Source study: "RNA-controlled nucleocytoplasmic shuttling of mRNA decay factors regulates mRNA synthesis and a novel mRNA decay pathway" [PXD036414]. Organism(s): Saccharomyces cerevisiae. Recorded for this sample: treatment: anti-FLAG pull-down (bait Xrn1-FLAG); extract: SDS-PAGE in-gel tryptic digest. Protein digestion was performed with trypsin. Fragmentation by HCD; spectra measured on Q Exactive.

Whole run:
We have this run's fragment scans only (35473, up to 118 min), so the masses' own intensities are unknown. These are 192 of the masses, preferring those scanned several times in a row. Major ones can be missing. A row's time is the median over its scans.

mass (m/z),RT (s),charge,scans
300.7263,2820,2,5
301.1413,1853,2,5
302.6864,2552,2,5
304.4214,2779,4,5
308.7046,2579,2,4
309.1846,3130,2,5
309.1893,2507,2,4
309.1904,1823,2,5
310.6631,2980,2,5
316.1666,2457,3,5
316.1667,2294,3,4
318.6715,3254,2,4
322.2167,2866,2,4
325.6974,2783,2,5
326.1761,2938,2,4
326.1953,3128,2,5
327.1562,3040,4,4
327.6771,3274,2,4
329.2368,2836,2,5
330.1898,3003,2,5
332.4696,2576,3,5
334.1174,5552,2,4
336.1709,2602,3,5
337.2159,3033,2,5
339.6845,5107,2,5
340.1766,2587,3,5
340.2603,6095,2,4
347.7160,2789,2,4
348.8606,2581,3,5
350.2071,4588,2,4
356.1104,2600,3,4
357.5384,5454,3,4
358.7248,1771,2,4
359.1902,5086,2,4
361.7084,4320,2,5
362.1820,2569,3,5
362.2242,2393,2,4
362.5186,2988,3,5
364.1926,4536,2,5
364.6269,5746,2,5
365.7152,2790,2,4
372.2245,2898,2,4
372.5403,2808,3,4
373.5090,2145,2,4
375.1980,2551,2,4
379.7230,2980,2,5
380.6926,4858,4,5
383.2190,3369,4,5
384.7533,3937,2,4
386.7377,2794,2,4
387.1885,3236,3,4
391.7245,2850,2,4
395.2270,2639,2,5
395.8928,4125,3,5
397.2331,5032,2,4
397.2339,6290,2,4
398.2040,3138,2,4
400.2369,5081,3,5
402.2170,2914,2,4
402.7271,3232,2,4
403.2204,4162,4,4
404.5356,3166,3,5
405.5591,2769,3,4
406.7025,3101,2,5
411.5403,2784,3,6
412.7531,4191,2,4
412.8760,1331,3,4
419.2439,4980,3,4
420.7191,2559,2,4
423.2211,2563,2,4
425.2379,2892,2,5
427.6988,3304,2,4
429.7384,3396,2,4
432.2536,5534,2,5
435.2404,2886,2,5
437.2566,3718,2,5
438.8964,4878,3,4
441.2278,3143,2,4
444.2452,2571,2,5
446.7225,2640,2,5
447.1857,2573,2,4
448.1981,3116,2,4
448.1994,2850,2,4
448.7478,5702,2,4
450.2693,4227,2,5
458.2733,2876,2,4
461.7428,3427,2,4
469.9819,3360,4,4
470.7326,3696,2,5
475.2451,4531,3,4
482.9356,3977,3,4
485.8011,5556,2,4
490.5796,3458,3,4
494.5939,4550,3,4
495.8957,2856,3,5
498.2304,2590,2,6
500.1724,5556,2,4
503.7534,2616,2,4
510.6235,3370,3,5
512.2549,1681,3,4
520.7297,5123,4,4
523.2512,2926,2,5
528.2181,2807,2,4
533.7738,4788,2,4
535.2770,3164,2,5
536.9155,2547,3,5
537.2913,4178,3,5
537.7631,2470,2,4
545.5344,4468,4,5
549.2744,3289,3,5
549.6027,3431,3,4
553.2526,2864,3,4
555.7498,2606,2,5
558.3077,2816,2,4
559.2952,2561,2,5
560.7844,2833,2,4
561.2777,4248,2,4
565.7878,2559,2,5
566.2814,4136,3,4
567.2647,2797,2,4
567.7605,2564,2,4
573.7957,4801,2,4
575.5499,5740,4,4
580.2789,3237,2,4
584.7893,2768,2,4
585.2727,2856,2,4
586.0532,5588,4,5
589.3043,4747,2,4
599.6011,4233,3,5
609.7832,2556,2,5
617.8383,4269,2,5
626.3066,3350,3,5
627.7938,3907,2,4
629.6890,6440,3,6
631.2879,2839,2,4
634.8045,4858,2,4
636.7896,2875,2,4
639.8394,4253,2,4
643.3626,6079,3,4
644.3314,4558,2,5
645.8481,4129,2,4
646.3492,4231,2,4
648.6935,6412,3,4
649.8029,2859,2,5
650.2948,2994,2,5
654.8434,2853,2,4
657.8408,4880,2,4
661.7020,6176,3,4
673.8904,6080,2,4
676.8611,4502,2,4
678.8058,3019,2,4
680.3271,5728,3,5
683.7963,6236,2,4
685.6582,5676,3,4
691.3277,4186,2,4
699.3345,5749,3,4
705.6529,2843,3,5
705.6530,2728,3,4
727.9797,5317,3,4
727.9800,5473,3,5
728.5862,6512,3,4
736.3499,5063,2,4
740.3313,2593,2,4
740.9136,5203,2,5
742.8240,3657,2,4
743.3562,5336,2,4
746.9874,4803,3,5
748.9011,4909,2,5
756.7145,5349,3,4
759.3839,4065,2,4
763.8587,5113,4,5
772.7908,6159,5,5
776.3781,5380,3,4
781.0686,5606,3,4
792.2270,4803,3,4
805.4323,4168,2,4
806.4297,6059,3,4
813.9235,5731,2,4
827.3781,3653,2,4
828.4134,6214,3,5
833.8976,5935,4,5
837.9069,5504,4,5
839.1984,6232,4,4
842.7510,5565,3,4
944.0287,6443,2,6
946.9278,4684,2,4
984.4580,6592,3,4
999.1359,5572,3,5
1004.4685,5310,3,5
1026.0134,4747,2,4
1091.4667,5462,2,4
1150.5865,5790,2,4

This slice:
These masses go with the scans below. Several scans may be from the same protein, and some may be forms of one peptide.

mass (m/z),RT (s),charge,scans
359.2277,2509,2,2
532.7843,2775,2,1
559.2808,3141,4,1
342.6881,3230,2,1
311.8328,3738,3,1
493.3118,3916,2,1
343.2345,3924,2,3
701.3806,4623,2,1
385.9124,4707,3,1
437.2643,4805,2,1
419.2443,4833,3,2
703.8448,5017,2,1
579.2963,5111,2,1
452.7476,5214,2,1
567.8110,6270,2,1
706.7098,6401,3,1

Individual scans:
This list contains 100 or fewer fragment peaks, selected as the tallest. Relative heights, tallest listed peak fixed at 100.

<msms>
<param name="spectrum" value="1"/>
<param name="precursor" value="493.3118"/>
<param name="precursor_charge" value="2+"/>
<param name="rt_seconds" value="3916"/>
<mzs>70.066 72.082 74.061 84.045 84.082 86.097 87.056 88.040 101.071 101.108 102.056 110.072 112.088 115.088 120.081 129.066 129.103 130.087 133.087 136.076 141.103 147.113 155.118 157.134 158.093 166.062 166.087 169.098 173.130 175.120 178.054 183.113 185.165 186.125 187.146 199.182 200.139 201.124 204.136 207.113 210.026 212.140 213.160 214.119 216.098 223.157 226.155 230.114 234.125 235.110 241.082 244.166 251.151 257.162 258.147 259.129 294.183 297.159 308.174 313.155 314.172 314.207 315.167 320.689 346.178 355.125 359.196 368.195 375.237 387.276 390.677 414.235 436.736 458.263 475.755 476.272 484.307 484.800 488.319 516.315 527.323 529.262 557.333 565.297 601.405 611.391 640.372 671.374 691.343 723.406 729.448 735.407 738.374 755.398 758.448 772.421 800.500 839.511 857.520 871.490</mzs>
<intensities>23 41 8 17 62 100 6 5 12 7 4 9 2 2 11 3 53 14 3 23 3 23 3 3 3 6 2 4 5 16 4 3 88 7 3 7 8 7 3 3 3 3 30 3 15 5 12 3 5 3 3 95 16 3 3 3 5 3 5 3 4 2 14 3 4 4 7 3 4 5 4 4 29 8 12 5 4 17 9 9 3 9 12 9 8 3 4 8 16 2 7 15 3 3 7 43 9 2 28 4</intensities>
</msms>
Best match: KGAQILLSR (prob. 99%)
From: Protein EFR3 (EFR3, Q03653)
Assignments: 175.120 = y1; 375.237 = y3; 488.319 = y4; 601.405 = y5; 800.500 = y7; 857.520 = y8; 186.125 = b2; 257.162 = b3; 611.391 = b6; 158.093 = y1-NH3; 839.511 = y8-H2O; 169.098 = b2-NH3; 368.195 = b4-NH3; 101.108 = a1; 484.307 = precursor-H2O^2+; 484.800 = precursor-NH3^2+; 84.045 = immonium Q-NH3; 84.082 = immonium K-NH3; 86.097 = immonium L/I; 101.071 = immonium Q; 112.088 = immonium R-NH3
Apparently also in the isolation window: LVTNVVDPK (2+, m/z 492.79): 147.113 = y1; 213.160 = b2; 244.166 = y2; 314.207 = b3; 359.196 = y3; 458.263 = y4; 527.323 = b5; 557.333 = y5; 671.374 = y6; 772.421 = y7; 871.490 = y8

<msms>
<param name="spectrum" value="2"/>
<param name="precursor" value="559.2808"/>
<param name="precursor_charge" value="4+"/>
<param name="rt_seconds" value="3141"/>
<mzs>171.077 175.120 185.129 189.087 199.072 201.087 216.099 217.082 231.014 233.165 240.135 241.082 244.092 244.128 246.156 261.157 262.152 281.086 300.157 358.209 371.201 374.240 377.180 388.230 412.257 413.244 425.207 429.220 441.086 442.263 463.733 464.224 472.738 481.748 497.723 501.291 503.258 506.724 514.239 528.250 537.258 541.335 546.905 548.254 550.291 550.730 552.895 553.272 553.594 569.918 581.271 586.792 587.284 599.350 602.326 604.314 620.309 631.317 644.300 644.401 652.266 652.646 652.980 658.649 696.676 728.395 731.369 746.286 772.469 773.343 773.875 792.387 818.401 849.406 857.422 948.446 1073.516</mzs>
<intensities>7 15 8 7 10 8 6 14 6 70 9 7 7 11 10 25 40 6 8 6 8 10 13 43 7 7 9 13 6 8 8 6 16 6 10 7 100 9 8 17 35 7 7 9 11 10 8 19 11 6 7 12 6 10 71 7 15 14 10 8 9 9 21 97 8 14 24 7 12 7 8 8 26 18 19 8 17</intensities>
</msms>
Best match: not identified

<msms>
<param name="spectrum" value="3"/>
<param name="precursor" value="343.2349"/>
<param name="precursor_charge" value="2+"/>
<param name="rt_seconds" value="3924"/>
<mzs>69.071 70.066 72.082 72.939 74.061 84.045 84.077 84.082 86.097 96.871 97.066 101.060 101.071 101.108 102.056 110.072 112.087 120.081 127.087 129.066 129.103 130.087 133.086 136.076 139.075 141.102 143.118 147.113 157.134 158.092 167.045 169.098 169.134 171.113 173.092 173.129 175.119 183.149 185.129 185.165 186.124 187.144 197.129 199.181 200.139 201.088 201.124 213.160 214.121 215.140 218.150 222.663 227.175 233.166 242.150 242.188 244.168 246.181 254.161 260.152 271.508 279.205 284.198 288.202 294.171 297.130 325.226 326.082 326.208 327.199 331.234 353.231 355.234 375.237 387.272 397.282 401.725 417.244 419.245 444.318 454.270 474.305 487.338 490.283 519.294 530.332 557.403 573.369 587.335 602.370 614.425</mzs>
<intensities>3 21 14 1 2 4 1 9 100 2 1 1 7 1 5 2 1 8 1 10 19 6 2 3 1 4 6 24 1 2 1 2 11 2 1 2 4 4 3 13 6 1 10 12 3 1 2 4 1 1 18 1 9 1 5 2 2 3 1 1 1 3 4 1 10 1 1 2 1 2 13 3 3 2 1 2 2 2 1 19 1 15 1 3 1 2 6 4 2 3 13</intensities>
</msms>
Best match: AGIIIAK (prob. 99%)
From: Small ribosomal subunit protein uS5 (RPS2, P25443)
Assignments: 147.113 = y1; 218.150 = y2; 331.234 = y3; 444.318 = y4; 222.663 = y4^2+; 557.403 = y5; 279.205 = y5^2+; 614.425 = y6; 129.066 = b2; 242.150 = b3; 355.234 = b4; 129.103 = y1-H2O; 130.087 = y1-NH3; 200.139 = y2-H2O; 201.124 = y2-NH3; 101.071 = a2; 143.118 = internal GI-CO; 157.134 = internal IA-CO; 171.113 = internal GI; 185.129 = internal IA; 199.181 = internal II-CO; 227.175 = internal II; 284.198 = internal GII; 397.282 = internal GIII; 84.082 = immonium K-NH3; 86.097 = immonium L/I; 101.108 = immonium K

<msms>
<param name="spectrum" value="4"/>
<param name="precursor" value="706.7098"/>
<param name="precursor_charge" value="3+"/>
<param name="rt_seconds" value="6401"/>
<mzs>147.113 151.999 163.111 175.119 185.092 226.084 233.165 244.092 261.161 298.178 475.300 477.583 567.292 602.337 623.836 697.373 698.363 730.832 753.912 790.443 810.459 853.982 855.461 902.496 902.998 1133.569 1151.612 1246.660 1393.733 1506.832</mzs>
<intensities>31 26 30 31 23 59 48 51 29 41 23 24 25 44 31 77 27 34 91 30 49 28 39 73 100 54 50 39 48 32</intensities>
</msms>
Best match: ENAPSIIFIDEVDSIATKR (prob. 99%)
From: 26S proteasome regulatory subunit 6B homolog (RPT3, P33298)
Assignments: 175.119 = y1; 475.300 = y4; 790.443 = y7; 1133.569 = y10; 567.292 = y10^2+; 1246.660 = y11; 623.836 = y11^2+; 1393.733 = y12; 697.373 = y12^2+; 1506.832 = y13; 753.912 = y13^2+; 810.459 = y14^2+; 853.982 = y15^2+; 902.496 = y16^2+; 244.092 = b2; 226.084 = b2-H2O; 185.092 = internal PS; 233.165 = internal IF-CO; 261.161 = internal IF; 298.178 = internal PSI; 902.998 = y16^2+ M+1

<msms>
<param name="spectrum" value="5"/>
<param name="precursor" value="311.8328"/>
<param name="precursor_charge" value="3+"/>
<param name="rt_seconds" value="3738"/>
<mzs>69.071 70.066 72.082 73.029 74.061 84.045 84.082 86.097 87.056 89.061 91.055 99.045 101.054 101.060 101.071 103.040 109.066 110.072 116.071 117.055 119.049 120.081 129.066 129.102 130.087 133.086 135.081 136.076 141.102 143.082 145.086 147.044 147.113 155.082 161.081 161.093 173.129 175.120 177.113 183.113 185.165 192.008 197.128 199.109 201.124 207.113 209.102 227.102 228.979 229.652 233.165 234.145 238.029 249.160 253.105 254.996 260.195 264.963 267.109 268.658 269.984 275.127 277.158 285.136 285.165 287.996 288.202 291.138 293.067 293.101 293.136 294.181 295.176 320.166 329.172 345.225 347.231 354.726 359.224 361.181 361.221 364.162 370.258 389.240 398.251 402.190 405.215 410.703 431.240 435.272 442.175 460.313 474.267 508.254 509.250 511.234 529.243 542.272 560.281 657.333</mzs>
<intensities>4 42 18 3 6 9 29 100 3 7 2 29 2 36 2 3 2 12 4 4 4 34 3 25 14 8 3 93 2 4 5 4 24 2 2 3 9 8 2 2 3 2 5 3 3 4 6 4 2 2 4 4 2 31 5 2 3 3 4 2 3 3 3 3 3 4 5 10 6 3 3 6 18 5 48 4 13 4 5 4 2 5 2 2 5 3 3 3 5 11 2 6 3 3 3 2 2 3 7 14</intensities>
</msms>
Best match: LYPEHFK (prob. 99%)
From: Protein MON2 (MON2, P48563)
Assignments: 147.113 = y1; 74.061 = y1^2+; 294.181 = y2; 431.240 = y3; 560.281 = y4; 657.333 = y5; 329.172 = y5^2+; 410.703 = y6^2+; 277.158 = b2; 129.102 = y1-H2O; 130.087 = y1-NH3; 542.272 = y4-H2O; 320.166 = y5-H2O^2+; 402.190 = y6-NH3^2+; 249.160 = a2; 199.109 = internal PE-CO; 227.102 = internal PE; 267.109 = internal EH; 285.136 = internal HF; 364.162 = internal PEH; 511.234 = internal PEHF; 70.066 = immonium P; 84.045 = immonium E-H2O; 84.082 = immonium K-NH3; 86.097 = immonium L/I; 110.072 = immonium H; 120.081 = immonium F; 136.076 = immonium Y

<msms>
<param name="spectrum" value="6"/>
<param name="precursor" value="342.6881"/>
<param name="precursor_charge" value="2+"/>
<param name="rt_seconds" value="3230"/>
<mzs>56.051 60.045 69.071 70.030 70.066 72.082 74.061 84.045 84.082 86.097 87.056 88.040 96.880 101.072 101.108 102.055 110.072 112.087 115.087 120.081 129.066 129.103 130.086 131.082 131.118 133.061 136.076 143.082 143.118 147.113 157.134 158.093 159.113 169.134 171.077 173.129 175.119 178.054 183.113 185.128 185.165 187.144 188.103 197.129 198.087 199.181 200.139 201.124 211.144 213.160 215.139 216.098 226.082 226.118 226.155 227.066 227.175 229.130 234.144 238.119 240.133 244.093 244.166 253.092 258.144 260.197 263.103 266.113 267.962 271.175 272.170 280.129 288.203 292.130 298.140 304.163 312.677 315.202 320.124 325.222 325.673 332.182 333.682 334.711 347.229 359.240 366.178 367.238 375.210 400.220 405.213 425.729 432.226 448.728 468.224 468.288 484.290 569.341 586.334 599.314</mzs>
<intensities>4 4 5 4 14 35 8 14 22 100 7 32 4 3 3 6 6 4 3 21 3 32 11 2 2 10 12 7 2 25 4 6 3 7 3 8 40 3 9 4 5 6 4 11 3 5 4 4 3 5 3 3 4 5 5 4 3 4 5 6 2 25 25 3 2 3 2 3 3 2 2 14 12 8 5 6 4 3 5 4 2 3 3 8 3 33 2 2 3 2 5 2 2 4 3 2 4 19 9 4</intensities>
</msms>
Best match: unknown

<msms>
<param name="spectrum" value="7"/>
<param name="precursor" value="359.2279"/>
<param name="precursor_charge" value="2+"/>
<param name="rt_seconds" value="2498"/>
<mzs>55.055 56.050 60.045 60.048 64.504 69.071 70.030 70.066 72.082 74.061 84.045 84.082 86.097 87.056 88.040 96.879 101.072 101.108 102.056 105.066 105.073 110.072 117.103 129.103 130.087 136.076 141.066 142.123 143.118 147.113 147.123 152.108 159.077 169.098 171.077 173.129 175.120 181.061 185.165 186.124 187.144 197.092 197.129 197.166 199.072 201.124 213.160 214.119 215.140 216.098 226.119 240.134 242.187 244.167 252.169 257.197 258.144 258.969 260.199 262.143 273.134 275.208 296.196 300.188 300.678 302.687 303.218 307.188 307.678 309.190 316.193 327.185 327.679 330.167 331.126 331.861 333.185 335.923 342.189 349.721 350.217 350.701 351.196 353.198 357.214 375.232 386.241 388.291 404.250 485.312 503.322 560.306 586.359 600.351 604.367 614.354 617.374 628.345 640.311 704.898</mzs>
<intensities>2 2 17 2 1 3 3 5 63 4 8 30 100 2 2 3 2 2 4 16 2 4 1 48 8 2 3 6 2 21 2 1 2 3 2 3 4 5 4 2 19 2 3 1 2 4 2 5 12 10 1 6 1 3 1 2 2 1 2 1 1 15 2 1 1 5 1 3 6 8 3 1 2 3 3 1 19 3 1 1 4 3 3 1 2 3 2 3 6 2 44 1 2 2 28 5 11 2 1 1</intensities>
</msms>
Best match: unidentified

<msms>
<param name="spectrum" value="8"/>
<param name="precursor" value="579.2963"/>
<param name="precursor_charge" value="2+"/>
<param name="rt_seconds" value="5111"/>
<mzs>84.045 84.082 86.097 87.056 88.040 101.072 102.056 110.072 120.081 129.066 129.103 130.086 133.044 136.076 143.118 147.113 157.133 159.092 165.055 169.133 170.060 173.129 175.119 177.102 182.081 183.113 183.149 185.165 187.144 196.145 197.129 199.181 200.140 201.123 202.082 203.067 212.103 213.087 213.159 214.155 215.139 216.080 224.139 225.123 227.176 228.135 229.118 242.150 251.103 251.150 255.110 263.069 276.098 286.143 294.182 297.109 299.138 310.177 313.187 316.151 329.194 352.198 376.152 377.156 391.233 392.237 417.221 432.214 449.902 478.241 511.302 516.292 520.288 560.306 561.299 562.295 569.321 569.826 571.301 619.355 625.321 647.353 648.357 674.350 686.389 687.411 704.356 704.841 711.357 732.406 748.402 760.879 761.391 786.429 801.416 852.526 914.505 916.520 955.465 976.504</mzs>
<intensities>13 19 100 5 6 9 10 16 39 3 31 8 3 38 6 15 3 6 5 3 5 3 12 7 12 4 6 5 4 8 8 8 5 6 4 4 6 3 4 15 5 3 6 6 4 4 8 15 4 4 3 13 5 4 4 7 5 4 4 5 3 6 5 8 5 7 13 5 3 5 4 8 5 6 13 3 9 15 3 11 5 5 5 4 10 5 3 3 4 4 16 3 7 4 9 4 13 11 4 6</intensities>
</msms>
Best match: HLTPAVELDY (prob. 99%)
From: Pre-mRNA-processing protein PRP40 (PRP40, P33203)
Assignments: 182.081 = y1; 297.109 = y2; 251.150 = b2; 352.198 = b3; 520.288 = b5; 619.355 = b6; 310.177 = b6^2+; 748.402 = b7; 976.504 = b9; 625.321 = internal PAVELD; 84.045 = immonium E-H2O; 86.097 = immonium L/I; 88.040 = immonium D; 102.056 = immonium E; 110.072 = immonium H; 136.076 = immonium Y

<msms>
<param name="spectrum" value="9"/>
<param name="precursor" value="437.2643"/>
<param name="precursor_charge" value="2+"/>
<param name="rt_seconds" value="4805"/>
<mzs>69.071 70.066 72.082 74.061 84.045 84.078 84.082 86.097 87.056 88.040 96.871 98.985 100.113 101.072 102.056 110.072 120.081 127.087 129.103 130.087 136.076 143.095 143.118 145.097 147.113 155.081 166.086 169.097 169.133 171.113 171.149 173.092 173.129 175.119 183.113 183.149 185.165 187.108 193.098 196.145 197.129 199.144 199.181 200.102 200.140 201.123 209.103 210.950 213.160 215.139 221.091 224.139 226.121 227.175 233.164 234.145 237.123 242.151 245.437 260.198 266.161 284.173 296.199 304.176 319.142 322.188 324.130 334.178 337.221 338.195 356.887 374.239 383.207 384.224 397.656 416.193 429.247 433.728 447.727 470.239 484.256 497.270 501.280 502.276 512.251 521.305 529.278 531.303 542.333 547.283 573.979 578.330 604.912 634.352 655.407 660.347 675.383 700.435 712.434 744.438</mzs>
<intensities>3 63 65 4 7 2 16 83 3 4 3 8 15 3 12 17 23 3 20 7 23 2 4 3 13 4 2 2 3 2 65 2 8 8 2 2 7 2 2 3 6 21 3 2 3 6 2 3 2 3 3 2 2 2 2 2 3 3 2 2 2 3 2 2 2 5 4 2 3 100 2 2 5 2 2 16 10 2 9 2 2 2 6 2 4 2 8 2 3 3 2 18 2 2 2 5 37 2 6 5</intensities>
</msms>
Best match: VVPGFNIK (prob. 99%)
From: D-arabinono-1,4-lactone oxidase (ALO1, P54783)
Assignments: 147.113 = y1; 260.198 = y2; 374.239 = y3; 521.305 = y4; 578.330 = y5; 675.383 = y6; 338.195 = y6^2+; 199.144 = b2; 296.199 = b3; 129.103 = y1-H2O; 130.087 = y1-NH3; 171.149 = a2; 127.087 = internal PG-CO; 155.081 = internal PG; 169.133 = internal VP-CO; 197.129 = internal VP; 319.142 = internal GFN; 416.193 = internal PGFN; 529.278 = internal PGFNI; 70.066 = immonium P; 72.082 = immonium V; 84.082 = immonium K-NH3; 86.097 = immonium L/I; 87.056 = immonium N; 120.081 = immonium F

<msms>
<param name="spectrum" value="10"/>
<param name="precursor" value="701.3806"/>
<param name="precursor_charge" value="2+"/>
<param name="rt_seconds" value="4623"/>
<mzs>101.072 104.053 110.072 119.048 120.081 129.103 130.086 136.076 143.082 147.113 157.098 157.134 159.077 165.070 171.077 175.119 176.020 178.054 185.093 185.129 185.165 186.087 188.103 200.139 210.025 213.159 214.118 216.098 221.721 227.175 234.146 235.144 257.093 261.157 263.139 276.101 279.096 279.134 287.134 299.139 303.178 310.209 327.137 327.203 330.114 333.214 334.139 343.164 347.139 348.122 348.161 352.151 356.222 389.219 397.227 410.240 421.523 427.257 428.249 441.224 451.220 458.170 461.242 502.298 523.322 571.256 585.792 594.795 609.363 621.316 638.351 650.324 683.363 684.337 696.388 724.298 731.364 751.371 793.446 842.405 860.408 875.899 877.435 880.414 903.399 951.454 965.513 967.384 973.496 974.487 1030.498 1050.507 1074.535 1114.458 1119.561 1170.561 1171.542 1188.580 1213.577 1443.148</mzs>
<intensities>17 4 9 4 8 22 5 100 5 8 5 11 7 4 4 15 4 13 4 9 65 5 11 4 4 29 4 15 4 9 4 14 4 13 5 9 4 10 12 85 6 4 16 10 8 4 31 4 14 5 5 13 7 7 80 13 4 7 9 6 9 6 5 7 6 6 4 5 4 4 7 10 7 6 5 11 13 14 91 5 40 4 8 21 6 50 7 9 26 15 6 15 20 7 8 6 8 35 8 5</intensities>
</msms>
Best match: IVNTIENDLQNK picked at isotope +1 (prob. 90%)
From: Pre-mRNA-processing protein PRP40 (PRP40, P33203)
Assignments: 147.113 = y1; 261.157 = y2; 389.219 = y3; 502.298 = y4; 731.364 = y6; 860.408 = y7; 973.496 = y8; 1074.535 = y9; 1188.580 = y10; 594.795 = y10^2+; 213.159 = b2; 327.203 = b3; 428.249 = b4; 129.103 = y1-H2O; 130.086 = y1-NH3; 842.405 = y7-H2O; 1170.561 = y10-H2O; 1171.542 = y10-NH3; 585.792 = y10-H2O^2+; 410.240 = b4-H2O; 523.322 = b5-H2O; 185.165 = a2; 101.072 = immonium Q

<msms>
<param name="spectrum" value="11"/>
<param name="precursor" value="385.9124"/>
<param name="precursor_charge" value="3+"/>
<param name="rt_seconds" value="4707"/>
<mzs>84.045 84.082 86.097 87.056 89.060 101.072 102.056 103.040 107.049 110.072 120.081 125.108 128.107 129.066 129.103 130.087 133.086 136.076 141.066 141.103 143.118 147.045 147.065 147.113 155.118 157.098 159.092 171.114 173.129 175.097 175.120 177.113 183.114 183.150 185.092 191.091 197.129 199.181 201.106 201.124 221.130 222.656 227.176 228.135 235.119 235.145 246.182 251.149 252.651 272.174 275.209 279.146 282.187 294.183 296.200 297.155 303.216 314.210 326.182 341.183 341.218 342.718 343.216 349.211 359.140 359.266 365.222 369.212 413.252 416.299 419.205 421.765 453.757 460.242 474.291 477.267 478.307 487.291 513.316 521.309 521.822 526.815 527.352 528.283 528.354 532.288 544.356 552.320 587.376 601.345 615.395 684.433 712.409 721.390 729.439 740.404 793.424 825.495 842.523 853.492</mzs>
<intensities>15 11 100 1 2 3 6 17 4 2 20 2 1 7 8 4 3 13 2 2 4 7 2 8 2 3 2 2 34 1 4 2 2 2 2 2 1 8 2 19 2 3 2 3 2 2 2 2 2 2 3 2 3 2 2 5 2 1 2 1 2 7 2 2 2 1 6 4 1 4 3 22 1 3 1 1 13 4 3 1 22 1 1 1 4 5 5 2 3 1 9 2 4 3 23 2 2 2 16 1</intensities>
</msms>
Best match: LSILNAQLRK (prob. 99%)
From: Cell division control protein 48 (CDC48, P25694)
Assignments: 147.113 = y1; 303.216 = y2; 416.299 = y3; 544.356 = y4; 615.395 = y5; 729.439 = y6; 365.222 = y6^2+; 842.523 = y7; 421.765 = y7^2+; 478.307 = y8^2+; 521.822 = y9^2+; 201.124 = b2; 314.210 = b3; 129.103 = y1-H2O; 130.087 = y1-NH3; 712.409 = y6-NH3; 825.495 = y7-NH3; 413.252 = y7-NH3^2+; 183.114 = b2-H2O; 296.200 = b3-H2O; 173.129 = a2; 199.181 = internal IL-CO; 227.176 = internal IL; 228.135 = internal LN; 341.218 = internal ILN; 84.045 = immonium Q-NH3; 84.082 = immonium K-NH3; 86.097 = immonium L/I; 87.056 = immonium N; 101.072 = immonium Q

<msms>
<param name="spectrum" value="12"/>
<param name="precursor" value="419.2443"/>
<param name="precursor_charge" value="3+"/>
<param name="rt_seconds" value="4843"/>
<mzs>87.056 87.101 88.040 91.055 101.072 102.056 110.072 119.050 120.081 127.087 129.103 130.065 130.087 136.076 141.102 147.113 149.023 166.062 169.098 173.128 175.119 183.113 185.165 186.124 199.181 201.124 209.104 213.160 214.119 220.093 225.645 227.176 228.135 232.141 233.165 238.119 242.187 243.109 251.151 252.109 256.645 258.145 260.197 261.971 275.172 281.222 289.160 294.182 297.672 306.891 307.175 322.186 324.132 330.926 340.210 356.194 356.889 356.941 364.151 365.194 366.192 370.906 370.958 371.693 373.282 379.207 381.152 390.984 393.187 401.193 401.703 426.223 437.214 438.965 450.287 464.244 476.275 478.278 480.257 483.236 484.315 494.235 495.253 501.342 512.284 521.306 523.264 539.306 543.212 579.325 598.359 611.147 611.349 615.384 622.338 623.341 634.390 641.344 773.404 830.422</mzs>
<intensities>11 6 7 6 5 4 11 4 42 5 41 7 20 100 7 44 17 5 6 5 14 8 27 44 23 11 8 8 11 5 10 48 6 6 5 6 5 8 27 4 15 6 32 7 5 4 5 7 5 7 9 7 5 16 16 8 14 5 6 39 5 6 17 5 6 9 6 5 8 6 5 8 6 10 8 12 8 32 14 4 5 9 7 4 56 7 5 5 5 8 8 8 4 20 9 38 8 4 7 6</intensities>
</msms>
Best match: IHNIYNQLLK (prob. 99%)
From: U3 small nucleolar RNA-associated protein 6 (UTP6, Q02354)
Assignments: 147.113 = y1; 260.197 = y2; 373.282 = y3; 501.342 = y4; 615.384 = y5; 251.151 = b2; 365.194 = b3; 478.278 = b4; 641.344 = b5; 129.103 = y1-H2O; 130.087 = y1-NH3; 242.187 = y2-H2O; 484.315 = y4-NH3; 598.359 = y5-NH3; 450.287 = a4; 356.194 = internal NQL; 87.056 = immonium N; 101.072 = immonium Q; 110.072 = immonium H; 136.076 = immonium Y

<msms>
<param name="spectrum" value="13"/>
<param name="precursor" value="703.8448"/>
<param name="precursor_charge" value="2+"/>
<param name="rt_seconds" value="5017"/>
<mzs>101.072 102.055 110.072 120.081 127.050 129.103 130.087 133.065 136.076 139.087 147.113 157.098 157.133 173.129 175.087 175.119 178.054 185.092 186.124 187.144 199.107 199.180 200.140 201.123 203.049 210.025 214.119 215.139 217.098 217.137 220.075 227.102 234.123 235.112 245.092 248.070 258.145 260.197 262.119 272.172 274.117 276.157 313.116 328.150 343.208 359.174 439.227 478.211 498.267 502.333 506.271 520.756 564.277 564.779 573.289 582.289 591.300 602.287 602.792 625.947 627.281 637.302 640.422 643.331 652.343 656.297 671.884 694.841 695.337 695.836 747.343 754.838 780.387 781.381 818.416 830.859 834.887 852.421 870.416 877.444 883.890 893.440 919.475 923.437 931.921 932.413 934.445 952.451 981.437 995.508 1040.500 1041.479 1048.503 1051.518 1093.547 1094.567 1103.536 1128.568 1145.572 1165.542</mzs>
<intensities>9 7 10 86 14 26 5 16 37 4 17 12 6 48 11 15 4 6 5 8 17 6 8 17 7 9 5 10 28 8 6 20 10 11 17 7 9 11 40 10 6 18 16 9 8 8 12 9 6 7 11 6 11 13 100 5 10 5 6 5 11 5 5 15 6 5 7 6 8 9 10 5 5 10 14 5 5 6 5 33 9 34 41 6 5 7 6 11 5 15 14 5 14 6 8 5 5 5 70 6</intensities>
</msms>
Best match: FNPETLNLSDEK (prob. 99%)
From: Protein MON2 (MON2, P48563)
Assignments: 147.113 = y1; 276.157 = y2; 478.211 = y4; 591.300 = y5; 919.475 = y8; 1145.572 = y10; 573.289 = y10^2+; 262.119 = b2; 359.174 = b3; 129.103 = y1-H2O; 130.087 = y1-NH3; 258.145 = y2-H2O; 564.779 = y10-NH3^2+; 245.092 = b2-NH3; 234.123 = a2; 694.841 = precursor-H2O^2+; 695.337 = precursor-NH3^2+; 328.150 = internal PET; 102.055 = immonium E; 120.081 = immonium F; 695.836 = precursor-NH3^2+ M+1

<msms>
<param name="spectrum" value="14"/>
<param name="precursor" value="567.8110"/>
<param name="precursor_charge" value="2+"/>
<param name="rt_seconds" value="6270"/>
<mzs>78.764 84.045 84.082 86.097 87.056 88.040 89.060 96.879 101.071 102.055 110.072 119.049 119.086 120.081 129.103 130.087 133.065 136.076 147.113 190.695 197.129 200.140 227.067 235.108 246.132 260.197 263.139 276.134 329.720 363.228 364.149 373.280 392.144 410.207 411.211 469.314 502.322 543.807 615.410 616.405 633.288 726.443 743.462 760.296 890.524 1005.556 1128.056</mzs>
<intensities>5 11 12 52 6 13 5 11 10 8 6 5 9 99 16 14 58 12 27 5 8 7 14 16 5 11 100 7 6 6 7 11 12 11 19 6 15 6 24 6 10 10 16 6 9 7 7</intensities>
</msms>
Best match: [Acetyl]-SDFQLEILK (prob. 90%)
From: Phenylalanine--tRNA ligase alpha subunit (FRS2, P15625)
Assignments: 147.113 = y1; 260.197 = y2; 373.280 = y3; 502.322 = y4; 615.410 = y5; 743.462 = y6; 890.524 = y7; 1005.556 = y8; 392.144 = b3; 633.288 = b5; 129.103 = y1-H2O; 130.087 = y1-NH3; 726.443 = y6-NH3; 363.228 = y6-H2O^2+; 227.067 = b2-H2O; 102.055 = a1; 364.149 = a3; 276.134 = internal FQ; 84.045 = immonium E-H2O; 84.082 = immonium K-NH3; 86.097 = immonium L/I; 88.040 = immonium D; 101.071 = immonium Q; 120.081 = immonium F

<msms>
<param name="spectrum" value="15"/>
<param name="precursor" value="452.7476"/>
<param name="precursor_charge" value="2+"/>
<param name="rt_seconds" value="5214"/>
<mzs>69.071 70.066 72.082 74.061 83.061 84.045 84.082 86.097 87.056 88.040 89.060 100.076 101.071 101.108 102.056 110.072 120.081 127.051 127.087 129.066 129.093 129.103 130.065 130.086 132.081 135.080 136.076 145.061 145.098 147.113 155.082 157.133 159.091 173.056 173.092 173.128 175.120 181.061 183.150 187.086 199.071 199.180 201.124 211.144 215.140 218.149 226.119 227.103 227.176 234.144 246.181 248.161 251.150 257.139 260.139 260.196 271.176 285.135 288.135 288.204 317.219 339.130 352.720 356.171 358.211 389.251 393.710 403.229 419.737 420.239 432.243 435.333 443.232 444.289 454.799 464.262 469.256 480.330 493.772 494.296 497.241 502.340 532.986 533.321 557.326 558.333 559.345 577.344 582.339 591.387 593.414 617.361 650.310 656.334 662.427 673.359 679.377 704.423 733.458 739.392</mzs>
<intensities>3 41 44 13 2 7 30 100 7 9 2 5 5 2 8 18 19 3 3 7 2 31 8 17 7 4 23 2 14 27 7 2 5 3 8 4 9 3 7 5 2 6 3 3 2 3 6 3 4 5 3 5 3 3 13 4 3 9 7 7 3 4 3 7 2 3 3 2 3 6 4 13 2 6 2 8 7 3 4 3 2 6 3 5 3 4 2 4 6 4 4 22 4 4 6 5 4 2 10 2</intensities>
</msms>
Best match: TWDLITR (prob. 90%)
From: Serine/threonine-protein kinase DBF20 (DBF20, P32328) (or a close relative)
Assignments: 175.120 = y1; 389.251 = y3; 502.340 = y4; 617.361 = y5; 288.135 = b2; 393.710 = y6-NH3^2+; 74.061 = a1; 260.139 = a2; 86.097 = immonium L/I; 88.040 = immonium D; 159.091 = immonium W

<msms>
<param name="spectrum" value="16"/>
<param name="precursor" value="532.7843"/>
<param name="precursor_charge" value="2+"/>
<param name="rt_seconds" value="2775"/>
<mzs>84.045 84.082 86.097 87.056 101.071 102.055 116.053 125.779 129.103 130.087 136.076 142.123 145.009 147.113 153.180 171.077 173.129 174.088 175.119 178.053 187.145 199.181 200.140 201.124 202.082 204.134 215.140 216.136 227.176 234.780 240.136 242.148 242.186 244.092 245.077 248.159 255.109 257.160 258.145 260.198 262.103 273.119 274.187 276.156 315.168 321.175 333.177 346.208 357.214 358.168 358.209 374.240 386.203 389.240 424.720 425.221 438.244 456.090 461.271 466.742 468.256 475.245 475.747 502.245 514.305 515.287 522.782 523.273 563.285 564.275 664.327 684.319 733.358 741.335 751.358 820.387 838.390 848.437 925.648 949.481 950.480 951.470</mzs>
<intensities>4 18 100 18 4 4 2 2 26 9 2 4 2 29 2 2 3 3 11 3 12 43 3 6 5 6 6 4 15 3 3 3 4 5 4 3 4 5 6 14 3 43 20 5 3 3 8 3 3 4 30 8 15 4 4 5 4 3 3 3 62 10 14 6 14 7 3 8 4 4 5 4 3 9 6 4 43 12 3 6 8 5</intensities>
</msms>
Best match: LLSSTSNNTK (prob. 99%)
From: Protein MON2 (MON2, P48563)
Assignments: 147.113 = y1; 248.159 = y2; 664.327 = y6; 751.358 = y7; 838.390 = y8; 951.470 = y9; 227.176 = b2; 129.103 = y1-H2O; 130.087 = y1-NH3; 820.387 = y8-H2O; 199.181 = a2; 84.082 = immonium K-NH3; 86.097 = immonium L/I; 87.056 = immonium N

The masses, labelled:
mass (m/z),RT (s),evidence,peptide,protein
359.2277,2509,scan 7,not assigned,-
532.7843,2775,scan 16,LLSSTSNNTK,MON2
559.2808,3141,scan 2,not assigned,-
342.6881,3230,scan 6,not assigned,-
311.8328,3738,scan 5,LYPEHFK,MON2
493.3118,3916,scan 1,KGAQILLSR,EFR3
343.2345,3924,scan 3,AGIIIAK,RPS2
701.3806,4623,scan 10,IVNTIENDLQNK picked at isotope +1,PRP40
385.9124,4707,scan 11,LSILNAQLRK,CDC48
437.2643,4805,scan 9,VVPGFNIK,ALO1
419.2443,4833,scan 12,IHNIYNQLLK,UTP6
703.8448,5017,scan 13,FNPETLNLSDEK,MON2
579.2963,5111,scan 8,HLTPAVELDY,PRP40
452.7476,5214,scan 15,TWDLITR,DBF20 (or a close relative)
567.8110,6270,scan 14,[Acetyl]-SDFQLEILK,FRS2
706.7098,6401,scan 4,ENAPSIIFIDEVDSIATKR,RPT3

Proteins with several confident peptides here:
- Scans 5, 13 and 16: 3 peptides of Protein MON2 (MON2, P48563). These scans cover residues 984-995, 1105-1111 and 1133-1142 of its 1636 residues.
- Scans 8 and 10: 2 peptides of Pre-mRNA-processing protein PRP40 (PRP40, P33203). These scans cover residues 332-343 and 574-583 of its 583 residues.